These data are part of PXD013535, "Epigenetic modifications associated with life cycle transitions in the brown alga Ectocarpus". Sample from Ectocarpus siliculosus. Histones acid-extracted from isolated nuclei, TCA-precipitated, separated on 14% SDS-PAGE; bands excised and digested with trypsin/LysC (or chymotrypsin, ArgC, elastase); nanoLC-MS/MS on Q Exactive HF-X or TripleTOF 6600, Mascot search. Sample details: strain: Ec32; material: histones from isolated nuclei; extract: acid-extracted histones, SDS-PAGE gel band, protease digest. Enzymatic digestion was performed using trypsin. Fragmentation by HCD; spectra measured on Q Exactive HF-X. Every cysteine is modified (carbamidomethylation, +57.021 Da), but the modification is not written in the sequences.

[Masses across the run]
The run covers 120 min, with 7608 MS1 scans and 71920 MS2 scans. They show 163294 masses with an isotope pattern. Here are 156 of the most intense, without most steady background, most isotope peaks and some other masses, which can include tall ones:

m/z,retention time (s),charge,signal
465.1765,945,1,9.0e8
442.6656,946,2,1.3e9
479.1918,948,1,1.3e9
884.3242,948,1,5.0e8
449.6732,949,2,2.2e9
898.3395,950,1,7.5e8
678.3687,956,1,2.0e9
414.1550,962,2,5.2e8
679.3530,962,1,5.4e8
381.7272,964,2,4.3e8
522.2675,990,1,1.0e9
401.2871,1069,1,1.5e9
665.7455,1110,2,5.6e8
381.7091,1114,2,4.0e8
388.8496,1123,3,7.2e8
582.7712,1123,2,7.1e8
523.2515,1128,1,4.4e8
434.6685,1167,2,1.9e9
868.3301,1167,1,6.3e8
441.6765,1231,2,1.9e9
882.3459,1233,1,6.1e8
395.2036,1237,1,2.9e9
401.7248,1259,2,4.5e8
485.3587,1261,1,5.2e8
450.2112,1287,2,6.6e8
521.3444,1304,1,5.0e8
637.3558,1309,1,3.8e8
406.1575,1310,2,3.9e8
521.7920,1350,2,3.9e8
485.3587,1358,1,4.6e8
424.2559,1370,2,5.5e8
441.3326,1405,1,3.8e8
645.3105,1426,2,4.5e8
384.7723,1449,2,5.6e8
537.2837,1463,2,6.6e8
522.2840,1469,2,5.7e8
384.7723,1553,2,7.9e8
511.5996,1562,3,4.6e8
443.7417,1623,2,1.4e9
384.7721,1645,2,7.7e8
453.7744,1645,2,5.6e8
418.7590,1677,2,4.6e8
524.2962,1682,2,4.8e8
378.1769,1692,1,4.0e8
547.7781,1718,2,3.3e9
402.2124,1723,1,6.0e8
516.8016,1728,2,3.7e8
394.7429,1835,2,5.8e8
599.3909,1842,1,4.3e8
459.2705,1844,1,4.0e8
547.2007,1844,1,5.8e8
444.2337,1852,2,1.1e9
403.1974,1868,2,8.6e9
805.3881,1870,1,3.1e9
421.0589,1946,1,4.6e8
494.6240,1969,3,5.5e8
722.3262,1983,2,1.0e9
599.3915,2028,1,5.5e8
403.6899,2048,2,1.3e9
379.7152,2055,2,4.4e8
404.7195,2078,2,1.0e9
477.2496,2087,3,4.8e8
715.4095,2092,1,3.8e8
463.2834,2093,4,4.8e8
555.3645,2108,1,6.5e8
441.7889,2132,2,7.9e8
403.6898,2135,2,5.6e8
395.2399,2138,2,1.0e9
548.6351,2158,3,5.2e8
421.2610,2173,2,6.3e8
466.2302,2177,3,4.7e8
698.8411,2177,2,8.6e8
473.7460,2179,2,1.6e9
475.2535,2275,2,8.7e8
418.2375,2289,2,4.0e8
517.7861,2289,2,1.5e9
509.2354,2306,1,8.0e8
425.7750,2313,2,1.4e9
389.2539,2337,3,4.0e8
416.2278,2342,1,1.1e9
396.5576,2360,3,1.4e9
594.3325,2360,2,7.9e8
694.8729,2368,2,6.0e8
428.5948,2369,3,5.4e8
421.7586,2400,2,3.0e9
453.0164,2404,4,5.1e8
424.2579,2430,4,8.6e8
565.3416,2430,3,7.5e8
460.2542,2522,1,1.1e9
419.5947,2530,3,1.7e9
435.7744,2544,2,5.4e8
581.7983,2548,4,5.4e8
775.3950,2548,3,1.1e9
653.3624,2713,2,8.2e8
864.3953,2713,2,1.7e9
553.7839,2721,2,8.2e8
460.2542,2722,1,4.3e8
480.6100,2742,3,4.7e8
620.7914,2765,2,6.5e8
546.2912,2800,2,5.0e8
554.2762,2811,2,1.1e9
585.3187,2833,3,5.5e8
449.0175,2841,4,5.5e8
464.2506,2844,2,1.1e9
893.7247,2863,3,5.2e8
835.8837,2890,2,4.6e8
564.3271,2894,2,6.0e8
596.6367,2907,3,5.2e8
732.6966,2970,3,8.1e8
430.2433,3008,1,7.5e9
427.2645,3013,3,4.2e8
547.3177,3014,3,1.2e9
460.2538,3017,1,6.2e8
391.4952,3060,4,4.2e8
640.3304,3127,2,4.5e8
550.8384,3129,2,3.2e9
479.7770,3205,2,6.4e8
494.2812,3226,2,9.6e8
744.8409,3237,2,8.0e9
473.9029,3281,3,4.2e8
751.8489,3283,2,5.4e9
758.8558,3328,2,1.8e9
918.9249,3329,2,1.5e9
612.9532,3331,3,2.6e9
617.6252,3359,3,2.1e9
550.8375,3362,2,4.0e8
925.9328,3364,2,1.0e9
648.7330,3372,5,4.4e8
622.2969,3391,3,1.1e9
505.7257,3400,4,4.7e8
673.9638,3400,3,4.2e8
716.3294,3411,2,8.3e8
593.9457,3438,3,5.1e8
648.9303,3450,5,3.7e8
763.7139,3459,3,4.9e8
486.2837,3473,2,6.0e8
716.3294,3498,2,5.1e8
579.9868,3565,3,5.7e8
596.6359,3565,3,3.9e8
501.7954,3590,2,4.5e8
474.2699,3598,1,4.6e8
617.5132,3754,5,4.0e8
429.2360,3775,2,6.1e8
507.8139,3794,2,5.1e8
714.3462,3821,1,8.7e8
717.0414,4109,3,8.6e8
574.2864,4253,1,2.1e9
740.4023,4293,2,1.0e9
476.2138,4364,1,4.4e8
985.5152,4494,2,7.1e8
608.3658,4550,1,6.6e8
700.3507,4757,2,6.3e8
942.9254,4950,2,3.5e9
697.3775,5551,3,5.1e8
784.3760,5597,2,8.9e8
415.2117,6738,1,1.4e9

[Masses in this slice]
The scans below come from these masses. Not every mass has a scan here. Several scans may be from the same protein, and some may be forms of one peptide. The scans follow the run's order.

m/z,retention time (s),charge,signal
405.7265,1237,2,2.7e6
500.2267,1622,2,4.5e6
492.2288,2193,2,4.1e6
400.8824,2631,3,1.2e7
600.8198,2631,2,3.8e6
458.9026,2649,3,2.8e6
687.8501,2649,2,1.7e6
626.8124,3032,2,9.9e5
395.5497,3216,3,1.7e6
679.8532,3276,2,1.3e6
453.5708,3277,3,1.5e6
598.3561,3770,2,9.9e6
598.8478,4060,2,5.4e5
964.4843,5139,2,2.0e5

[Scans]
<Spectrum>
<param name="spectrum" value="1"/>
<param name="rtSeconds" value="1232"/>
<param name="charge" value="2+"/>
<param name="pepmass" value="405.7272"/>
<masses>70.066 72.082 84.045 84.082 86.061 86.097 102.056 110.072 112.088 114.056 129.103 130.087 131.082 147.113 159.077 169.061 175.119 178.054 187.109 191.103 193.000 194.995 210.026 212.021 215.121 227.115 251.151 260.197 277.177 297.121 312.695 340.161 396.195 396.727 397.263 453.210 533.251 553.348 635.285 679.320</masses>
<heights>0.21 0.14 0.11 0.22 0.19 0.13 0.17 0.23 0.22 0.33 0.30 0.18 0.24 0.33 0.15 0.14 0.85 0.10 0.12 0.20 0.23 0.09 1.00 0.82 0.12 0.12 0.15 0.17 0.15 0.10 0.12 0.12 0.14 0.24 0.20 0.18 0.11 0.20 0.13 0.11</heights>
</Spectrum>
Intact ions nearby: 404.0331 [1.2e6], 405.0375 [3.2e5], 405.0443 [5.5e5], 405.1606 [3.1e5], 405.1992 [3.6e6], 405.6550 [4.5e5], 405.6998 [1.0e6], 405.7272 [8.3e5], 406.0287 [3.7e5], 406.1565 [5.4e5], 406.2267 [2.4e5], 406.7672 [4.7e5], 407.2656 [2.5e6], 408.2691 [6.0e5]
Assignments:
- 147.113: y1 +K
- 260.197: y2 +L
- 553.348: y5 +GVH
- 277.177: y5^2
- 312.695: y6^2 +A
- 129.103: y1-H2O
- 130.087: y1-NH3
- 169.061: b2-H2O
- 297.121: b4-H2O
- 533.251: b6-H2O
- 102.056: a1
- 159.077: a2
- 396.727: prec-H2O^2
- 72.082: imm V
- 84.045: imm E-H2O
- 84.082: imm K-NH3
- 86.097: imm L/I
- 110.072: imm H
Plausible peptides:
1. EGAGVHLK (confident, 99%)
Protein: Glyceraldehyde-3-phosphate dehydrogenase (Esi_0378_0002, D7FZL5)

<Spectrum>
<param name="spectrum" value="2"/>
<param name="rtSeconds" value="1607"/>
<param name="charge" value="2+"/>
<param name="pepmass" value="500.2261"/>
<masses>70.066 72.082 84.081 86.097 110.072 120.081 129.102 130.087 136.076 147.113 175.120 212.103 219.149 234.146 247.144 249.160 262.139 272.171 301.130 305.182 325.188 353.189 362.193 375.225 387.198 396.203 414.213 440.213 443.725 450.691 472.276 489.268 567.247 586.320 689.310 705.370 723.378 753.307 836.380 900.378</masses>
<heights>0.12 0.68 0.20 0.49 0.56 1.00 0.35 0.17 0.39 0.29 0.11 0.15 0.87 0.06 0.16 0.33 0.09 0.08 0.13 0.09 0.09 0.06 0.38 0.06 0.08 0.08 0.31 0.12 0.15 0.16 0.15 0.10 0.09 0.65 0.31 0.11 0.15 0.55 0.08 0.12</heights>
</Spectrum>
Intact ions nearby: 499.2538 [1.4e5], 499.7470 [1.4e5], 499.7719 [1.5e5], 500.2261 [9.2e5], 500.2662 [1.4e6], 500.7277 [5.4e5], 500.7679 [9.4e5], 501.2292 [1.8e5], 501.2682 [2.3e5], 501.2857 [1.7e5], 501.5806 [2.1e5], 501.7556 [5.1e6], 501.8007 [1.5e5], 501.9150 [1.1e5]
Assignments:
- 147.113: y1 +K
- 234.146: y2 +S
- 305.182: y3 +A
- 567.247: y5 +M(+15.99)D
- 753.307: y7 +GE
- 900.378: y8 +F
- 450.691: y8^2
- 247.144: b2 +VF
- 129.102: y1-H2O
- 130.087: y1-NH3
- 689.310: y7-CH4SO
- 836.380: y8-CH4SO
- 219.149: a2
- 72.082: imm V
- 84.081: imm K-NH3
- 120.081: imm F
Plausible peptides:
1. VFGEM(+15.99)DASK (confident, 99%)
Protein: Glyceraldehyde-3-phosphate dehydrogenase (Esi_0378_0002, D7FZL5)

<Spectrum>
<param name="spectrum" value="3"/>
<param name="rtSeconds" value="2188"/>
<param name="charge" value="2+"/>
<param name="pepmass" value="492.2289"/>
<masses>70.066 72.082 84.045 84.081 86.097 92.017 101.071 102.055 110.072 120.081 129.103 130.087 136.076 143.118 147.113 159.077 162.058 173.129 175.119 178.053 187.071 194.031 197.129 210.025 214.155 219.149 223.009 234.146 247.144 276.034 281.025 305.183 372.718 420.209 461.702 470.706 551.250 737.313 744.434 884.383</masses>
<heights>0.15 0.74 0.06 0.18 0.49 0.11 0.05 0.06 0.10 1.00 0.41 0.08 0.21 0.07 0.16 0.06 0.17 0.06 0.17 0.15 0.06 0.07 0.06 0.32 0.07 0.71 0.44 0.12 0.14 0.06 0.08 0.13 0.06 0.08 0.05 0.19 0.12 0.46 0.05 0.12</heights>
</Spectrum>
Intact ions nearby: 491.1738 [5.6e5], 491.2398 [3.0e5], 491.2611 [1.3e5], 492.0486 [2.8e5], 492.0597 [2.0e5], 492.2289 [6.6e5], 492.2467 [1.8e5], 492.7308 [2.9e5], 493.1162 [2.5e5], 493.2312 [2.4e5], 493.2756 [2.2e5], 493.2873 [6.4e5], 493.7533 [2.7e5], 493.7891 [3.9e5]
Compared with scan 2, the neutral mass is about 15.99 Da lighter. Shared peaks include that scan's b2, y1, y2 and y3. Moved by the same mass: scan 2's y5 to 551.250, y7 to 737.313, y8 to 884.383.
Assignments:
- 147.113: y1 +K
- 234.146: y2 +S
- 305.183: y3 +A
- 420.209: y4 +D
- 551.250: y5 +M
- 737.313: y7 +GE
- 884.383: y8 +F
- 247.144: b2 +VF
- 129.103: y1-H2O
- 130.087: y1-NH3
- 219.149: a2
- 159.077: internal AS
- 187.071: internal GE
- 72.082: imm V
- 84.045: imm E-H2O
- 84.081: imm K-NH3
- 102.055: imm E
- 120.081: imm F
Plausible peptides:
1. VFGEMDASK (confident, 99%)
Protein: Glyceraldehyde-3-phosphate dehydrogenase (Esi_0378_0002, D7FZL5)

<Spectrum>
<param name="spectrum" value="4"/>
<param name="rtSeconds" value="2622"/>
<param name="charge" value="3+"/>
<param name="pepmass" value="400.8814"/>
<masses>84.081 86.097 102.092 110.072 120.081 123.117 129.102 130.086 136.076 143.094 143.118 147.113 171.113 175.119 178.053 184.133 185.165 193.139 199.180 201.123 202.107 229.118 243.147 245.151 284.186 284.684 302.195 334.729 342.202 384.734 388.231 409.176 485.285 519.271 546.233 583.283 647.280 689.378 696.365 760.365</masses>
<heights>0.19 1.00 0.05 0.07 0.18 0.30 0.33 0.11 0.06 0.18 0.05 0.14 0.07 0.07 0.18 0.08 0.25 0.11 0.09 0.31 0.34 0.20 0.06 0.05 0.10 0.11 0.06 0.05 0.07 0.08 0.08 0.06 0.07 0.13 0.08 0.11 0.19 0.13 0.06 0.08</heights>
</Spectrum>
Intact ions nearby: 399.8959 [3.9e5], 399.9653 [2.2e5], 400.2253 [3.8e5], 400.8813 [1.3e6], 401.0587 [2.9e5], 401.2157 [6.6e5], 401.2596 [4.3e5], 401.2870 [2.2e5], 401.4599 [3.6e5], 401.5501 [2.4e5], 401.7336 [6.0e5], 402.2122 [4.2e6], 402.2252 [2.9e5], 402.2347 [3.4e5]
Assignments:
- 147.113: y1 +K
- 409.176: y3 +M(+15.99)D
- 546.233: y4 +H
- 647.280: y5 +T
- 760.365: y6 +I
- 129.102: y1-H2O
- 130.086: y1-NH3
- 583.283: y5-CH4SO
- 696.365: y6-CH4SO
- 185.165: a2
- 342.202: internal LDL
- 84.081: imm K-NH3
- 86.097: imm L/I
- 110.072: imm H
Plausible peptides:
1. VLDLITHM(+15.99)DK (confident, 99%)
Protein: Glyceraldehyde-3-phosphate dehydrogenase (Esi_0378_0002, D7FZL5)

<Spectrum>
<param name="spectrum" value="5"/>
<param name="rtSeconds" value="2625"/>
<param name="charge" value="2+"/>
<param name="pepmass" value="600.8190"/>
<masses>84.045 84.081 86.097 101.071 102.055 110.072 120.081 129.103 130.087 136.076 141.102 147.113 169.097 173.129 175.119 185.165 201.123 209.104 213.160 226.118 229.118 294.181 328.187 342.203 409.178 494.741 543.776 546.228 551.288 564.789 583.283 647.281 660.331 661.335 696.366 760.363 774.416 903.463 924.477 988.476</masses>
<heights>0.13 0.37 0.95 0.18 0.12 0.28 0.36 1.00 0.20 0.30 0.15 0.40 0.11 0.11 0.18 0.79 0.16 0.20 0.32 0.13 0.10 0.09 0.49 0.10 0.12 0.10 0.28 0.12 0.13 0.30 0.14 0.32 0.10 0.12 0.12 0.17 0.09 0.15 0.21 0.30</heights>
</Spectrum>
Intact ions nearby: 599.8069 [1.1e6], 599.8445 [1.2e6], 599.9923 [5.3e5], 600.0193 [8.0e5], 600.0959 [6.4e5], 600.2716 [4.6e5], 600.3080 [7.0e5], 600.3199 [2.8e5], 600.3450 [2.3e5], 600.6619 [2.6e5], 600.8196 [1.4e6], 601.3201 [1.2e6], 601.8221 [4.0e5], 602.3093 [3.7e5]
The same neutral mass as scan 4, at another charge and at about the same time. Recurring here: that scan's y1, y3, y4, y5 and y6.
Assignments:
- 147.113: y1 +K
- 409.178: y3 +M(+15.99)D
- 546.228: y4 +H
- 647.281: y5 +T
- 760.363: y6 +I
- 988.476: y8 +DL
- 494.741: y8^2
- 551.288: y9^2 +L
- 213.160: b2 +VL
- 328.187: b3 +D
- 129.103: y1-H2O
- 130.087: y1-NH3
- 583.283: y5-CH4SO
- 696.366: y6-CH4SO
- 924.477: y8-CH4SO
- 185.165: a2
- 201.123: internal LD-CO
- 229.118: internal LD
- 342.203: internal LDL
- 84.081: imm K-NH3
- 86.097: imm L/I
- 110.072: imm H
Plausible peptides:
1. VLDLITHM(+15.99)DK (confident, 99%)
Protein: Glyceraldehyde-3-phosphate dehydrogenase (Esi_0378_0002, D7FZL5)

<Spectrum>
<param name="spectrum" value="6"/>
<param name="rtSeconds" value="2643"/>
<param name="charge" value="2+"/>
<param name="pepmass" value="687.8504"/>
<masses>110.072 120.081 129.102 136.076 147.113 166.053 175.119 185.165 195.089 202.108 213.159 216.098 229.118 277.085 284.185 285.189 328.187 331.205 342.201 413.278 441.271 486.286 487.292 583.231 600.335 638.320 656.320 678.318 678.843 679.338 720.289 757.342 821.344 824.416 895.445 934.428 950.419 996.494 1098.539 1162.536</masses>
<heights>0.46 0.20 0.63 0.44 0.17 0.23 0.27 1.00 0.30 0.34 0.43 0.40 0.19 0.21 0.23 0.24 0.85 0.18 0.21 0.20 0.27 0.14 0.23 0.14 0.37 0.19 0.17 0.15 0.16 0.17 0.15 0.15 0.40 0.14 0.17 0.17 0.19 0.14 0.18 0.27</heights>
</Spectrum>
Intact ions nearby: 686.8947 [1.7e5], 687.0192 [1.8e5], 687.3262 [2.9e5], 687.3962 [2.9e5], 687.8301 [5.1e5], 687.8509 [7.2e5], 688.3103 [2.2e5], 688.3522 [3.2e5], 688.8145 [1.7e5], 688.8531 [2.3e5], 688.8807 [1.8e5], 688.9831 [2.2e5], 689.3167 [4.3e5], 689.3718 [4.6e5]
Against scan 5, the neutral mass is about 174.06 Da heavier. The peaks in common include scan 5's b2 and b3. Shifted by that mass: scan 5's y3 to 583.231 (y5 here), y4 to 720.289 (y6 here), y5 to 821.344 (y7 here), y6 to 934.428 (y8 here), y8 to 1162.536 (y10 here).
Assignments:
- 583.231: y5
- 720.289: y6 +H
- 821.344: y7 +T
- 934.428: y8 +I
- 1162.536: y10 +DL
- 638.320: y11^2 +L
- 213.159: b2 +VL
- 328.187: b3 +D
- 441.271: b4 +L
- 757.342: y7-CH4SO
- 1098.539: y10-CH4SO
- 185.165: a2
- 413.278: a4
- 678.843: prec-H2O^2
- 679.338: prec-NH3^2
- 229.118: internal LD
- 342.201: internal LDL
- 110.072: imm H
Plausible peptides:
1. VLDLITHM(+15.99)DKSS (confident, 99%)
Protein: Glyceraldehyde-3-phosphate dehydrogenase (Esi_0378_0002, D7FZL5)

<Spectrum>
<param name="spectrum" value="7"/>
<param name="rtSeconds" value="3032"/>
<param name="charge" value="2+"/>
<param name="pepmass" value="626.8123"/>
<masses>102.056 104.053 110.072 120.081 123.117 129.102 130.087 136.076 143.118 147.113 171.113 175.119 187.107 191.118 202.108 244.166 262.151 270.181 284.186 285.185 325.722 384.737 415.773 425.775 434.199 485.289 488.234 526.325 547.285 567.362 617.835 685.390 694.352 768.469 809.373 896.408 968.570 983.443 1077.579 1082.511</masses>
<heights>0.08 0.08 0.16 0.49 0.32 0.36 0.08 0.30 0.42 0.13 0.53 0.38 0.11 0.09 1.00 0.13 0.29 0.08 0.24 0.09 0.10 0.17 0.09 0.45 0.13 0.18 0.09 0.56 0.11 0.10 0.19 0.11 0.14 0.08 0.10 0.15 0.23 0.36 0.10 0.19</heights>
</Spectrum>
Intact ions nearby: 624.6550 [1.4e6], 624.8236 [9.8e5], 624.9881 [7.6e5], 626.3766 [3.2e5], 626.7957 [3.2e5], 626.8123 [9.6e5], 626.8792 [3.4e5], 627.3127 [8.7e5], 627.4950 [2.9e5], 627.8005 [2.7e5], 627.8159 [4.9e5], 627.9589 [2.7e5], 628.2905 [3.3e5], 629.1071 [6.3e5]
Assignments:
- 175.119: y1 +R
- 262.151: y2 +S
- 434.199: y4 +GD
- 547.285: y5 +I
- 694.352: y6 +F
- 809.373: y7 +D
- 896.408: y8 +S
- 983.443: y9 +S
- 1082.511: y10 +V
- 171.113: b2 +AV
- 270.181: b3 +V
- 143.118: a2
- 120.081: imm F
Plausible peptides:
1. AVVSSDFIGDSR (confident, 99%)
Protein: Glyceraldehyde-3-phosphate dehydrogenase (Esi_0378_0002, D7FZL5)

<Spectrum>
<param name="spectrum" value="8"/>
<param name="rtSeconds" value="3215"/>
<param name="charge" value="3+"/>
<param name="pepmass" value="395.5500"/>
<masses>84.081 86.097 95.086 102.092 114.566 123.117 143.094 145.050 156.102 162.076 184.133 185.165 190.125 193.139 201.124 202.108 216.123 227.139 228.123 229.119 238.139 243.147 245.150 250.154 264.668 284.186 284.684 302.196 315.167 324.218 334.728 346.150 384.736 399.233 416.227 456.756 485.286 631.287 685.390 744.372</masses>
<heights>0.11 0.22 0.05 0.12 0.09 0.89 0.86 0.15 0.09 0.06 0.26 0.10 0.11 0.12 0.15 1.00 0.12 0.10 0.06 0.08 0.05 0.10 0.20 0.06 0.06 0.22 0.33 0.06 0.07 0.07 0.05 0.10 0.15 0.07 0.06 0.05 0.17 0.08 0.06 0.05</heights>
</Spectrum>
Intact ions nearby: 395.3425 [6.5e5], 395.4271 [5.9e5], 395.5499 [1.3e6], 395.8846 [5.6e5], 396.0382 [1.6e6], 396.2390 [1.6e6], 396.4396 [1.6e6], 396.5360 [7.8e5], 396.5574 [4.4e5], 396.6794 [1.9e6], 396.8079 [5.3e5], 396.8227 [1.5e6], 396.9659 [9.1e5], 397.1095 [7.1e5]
Assignments:
- 631.287: y5
- 744.372: y6 +I
- 185.165: a2
- 84.081: imm K-NH3
- 86.097: imm L/I
Plausible peptides:
1. VLDLITHMDK (tentative, 60%)
Protein: Glyceraldehyde-3-phosphate dehydrogenase (Esi_0378_0002, D7FZL5), if the peptide is right

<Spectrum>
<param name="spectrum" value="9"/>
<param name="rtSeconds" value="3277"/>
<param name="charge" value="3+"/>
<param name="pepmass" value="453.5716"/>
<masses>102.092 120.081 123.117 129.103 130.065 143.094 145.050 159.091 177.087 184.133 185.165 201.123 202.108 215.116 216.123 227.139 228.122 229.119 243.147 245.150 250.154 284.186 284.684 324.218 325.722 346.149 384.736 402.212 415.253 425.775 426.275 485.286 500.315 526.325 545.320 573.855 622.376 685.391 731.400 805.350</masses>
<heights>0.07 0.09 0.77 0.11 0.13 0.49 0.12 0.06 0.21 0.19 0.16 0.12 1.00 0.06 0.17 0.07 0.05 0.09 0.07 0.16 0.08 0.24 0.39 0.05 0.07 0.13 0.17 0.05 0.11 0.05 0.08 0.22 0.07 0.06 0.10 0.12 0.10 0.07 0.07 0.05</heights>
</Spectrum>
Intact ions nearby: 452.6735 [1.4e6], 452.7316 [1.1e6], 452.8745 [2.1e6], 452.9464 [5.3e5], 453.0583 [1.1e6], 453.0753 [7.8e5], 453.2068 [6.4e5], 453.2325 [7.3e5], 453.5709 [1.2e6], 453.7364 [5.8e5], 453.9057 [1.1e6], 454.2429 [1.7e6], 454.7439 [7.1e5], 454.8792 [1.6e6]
Assignments:
- 805.350: y7
- 185.165: a2
Plausible peptides:
1. VLDLITHMDKSS (tentative, 60%)
Protein: Glyceraldehyde-3-phosphate dehydrogenase (Esi_0378_0002, D7FZL5), if the peptide is right

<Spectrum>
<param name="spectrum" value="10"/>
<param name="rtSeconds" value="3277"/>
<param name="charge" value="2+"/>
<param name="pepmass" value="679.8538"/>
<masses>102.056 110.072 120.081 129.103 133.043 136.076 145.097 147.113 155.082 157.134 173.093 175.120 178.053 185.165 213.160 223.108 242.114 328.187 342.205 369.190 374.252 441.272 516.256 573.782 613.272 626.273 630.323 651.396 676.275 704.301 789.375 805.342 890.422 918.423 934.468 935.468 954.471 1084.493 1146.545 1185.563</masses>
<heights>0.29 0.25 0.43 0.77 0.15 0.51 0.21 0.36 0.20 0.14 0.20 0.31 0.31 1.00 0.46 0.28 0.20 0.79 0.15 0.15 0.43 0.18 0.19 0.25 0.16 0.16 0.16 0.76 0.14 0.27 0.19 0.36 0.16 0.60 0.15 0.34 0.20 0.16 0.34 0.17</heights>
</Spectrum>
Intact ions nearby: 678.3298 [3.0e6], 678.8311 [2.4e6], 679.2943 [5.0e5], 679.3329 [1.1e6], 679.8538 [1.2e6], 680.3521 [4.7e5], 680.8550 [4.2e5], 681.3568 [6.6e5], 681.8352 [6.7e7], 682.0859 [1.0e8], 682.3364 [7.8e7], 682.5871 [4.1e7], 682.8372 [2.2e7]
Relative to scan 6, the neutral mass is about 15.99 Da lighter. The peaks in common include that scan's b2, b3 and b4. Moved by the same mass, divided by the ion's charge: that scan's y6 to 704.301, y7 to 805.342, y8 to 918.423, y10 to 1146.545, y11^2 to 630.323.
Assignments:
- 704.301: y6
- 805.342: y7 +T
- 918.423: y8 +I
- 516.256: y9^2 +L
- 1146.545: y10 +D
- 573.782: y10^2
- 630.323: y11^2 +L
- 213.160: b2 +VL
- 328.187: b3 +D
- 441.272: b4 +L
- 185.165: a2
- 110.072: imm H
Plausible peptides:
1. VLDLITHMDKSS (confident, 99%)
Protein: Glyceraldehyde-3-phosphate dehydrogenase (Esi_0378_0002, D7FZL5)

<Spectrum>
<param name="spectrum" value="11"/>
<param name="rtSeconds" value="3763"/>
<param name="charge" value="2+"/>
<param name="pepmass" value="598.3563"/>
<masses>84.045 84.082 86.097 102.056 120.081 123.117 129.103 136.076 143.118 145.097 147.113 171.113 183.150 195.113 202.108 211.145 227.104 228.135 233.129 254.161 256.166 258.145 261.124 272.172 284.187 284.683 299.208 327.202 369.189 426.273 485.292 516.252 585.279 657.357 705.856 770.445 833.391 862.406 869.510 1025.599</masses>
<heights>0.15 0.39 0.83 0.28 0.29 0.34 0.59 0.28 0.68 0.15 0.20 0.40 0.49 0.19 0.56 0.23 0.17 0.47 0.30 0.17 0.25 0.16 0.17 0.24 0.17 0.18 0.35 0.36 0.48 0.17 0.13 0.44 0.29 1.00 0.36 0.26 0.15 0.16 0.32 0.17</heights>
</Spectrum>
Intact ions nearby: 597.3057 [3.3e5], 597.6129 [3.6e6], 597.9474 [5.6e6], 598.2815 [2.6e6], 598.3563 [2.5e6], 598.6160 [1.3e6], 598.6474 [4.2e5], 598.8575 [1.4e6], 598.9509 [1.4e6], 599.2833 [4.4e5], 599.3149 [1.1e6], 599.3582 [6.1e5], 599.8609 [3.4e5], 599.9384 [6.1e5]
Assignments:
- 147.113: y1 +K
- 657.357: y6
- 770.445: y7 +I
- 869.510: y8 +V
- 1025.599: y10 +GV
- 171.113: b2 +AV
- 228.135: b3 +G
- 327.202: b4 +V
- 426.273: b5 +V
- 129.103: y1-H2O
- 143.118: a2
- 299.208: a4
- 256.166: internal VGV
- 84.045: imm E-H2O
- 84.082: imm K-NH3
- 86.097: imm L/I
- 102.056: imm E
Plausible peptides:
1. AVGVVIPELNGK (confident, 99%)
Protein: Glyceraldehyde-3-phosphate dehydrogenase (Esi_0378_0002, D7FZL5)

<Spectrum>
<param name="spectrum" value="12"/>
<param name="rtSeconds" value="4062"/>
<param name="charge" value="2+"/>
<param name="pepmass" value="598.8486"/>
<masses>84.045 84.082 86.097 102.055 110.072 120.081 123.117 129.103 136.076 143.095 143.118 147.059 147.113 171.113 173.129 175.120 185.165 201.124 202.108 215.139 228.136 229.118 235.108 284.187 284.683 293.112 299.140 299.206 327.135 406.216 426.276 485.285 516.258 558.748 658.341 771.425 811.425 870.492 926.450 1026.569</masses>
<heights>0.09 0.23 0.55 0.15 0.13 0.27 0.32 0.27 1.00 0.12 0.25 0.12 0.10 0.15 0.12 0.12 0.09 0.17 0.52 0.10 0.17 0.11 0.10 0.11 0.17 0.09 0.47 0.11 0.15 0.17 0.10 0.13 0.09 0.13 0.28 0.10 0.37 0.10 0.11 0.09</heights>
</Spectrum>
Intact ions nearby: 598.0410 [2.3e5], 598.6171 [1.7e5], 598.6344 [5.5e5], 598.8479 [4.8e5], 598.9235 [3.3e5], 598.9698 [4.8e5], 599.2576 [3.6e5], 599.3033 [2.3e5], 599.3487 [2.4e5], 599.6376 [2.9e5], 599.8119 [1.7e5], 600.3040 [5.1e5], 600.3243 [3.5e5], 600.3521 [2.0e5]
Against scan 11, this peptide measures about 0.98 Da heavier. The peaks in common include scan 11's b2, b3, b5 and y1. Shifted by that mass: scan 11's y6 to 658.341, y7 to 771.425, y8 to 870.492.
Assignments:
- 147.113: y1 +K
- 658.341: y6
- 771.425: y7 +I
- 870.492: y8 +V
- 485.285: y9^2 +V
- 171.113: b2 +AV
- 228.136: b3 +G
- 426.276: b5 +VV
- 129.103: y1-H2O
- 143.118: a2
- 84.045: imm E-H2O
- 84.082: imm K-NH3
- 86.097: imm L/I
- 102.055: imm E
Plausible peptides:
1. AVGVVIPELN(+0.98)GK (leaning, 80%)
Protein: Glyceraldehyde-3-phosphate dehydrogenase (Esi_0378_0002, D7FZL5), if the peptide is right

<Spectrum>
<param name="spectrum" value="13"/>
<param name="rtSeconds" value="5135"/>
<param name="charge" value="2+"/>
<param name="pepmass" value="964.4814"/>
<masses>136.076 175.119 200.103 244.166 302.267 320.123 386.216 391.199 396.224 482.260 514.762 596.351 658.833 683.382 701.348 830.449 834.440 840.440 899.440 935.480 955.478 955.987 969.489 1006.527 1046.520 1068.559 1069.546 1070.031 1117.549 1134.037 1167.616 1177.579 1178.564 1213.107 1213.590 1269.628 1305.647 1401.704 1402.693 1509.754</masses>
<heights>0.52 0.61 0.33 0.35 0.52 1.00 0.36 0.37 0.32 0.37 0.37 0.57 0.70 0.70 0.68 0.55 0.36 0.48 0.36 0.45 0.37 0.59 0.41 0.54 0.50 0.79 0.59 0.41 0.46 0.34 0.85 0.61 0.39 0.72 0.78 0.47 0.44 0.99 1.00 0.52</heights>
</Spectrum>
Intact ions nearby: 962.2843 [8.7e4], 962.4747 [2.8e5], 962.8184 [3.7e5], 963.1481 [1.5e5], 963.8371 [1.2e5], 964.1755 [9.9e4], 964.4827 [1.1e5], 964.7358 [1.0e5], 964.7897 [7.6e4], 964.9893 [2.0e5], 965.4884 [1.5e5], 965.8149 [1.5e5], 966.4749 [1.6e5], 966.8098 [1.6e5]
Assignments:
- 482.260: y4
- 840.440: y8
- 969.489: y9 +E
- 1068.559: y10 +V
- 1167.616: y11 +V
- 1509.754: y15
- 320.123: b3 +FGD
- 955.478: prec-H2O^2
- 955.987: prec-NH3^2
Plausible peptides:
1. FGDVGADVVVESTGIFTSK (fairly confident, 90%)
Protein: Glyceraldehyde-3-phosphate dehydrogenase (Esi_0378_0002, D7FZL5)

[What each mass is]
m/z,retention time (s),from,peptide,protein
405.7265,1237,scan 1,EGAGVHLK,Glyceraldehyde-3-phosphate dehydrogenase (D7FZL5)
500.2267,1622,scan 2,VFGEM(+15.99)DASK,Glyceraldehyde-3-phosphate dehydrogenase (D7FZL5)
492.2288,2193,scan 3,VFGEMDASK,Glyceraldehyde-3-phosphate dehydrogenase (D7FZL5)
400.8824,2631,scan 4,VLDLITHM(+15.99)DK,Glyceraldehyde-3-phosphate dehydrogenase (D7FZL5)
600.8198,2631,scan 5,VLDLITHM(+15.99)DK,Glyceraldehyde-3-phosphate dehydrogenase (D7FZL5)
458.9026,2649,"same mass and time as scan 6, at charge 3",VLDLITHM(+15.99)DKSS,Glyceraldehyde-3-phosphate dehydrogenase (D7FZL5)
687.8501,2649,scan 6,VLDLITHM(+15.99)DKSS,Glyceraldehyde-3-phosphate dehydrogenase (D7FZL5)
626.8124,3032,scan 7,AVVSSDFIGDSR,Glyceraldehyde-3-phosphate dehydrogenase (D7FZL5)
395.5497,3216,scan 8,VLDLITHMDK (uncertain),"Glyceraldehyde-3-phosphate dehydrogenase (D7FZL5), if the peptide is right"
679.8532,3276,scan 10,VLDLITHMDKSS,Glyceraldehyde-3-phosphate dehydrogenase (D7FZL5)
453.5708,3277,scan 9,VLDLITHMDKSS (uncertain),"Glyceraldehyde-3-phosphate dehydrogenase (D7FZL5), if the peptide is right"
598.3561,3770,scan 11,AVGVVIPELNGK,Glyceraldehyde-3-phosphate dehydrogenase (D7FZL5)
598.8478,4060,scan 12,AVGVVIPELN(+0.98)GK (uncertain),"Glyceraldehyde-3-phosphate dehydrogenase (D7FZL5), if the peptide is right"
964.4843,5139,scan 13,FGDVGADVVVESTGIFTSK,Glyceraldehyde-3-phosphate dehydrogenase (D7FZL5)

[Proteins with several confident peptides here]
- Scans 1, 2, 3, 4, 5, 6, 7, 10, 11 and 13: 7 peptides of Glyceraldehyde-3-phosphate dehydrogenase (Esi_0378_0002, D7FZL5). These scans cover residues 75-83, 86-112, 215-226, 269-280 and 313-324 of its 324 residues. Scans 8, 9 and 12 may belong here too.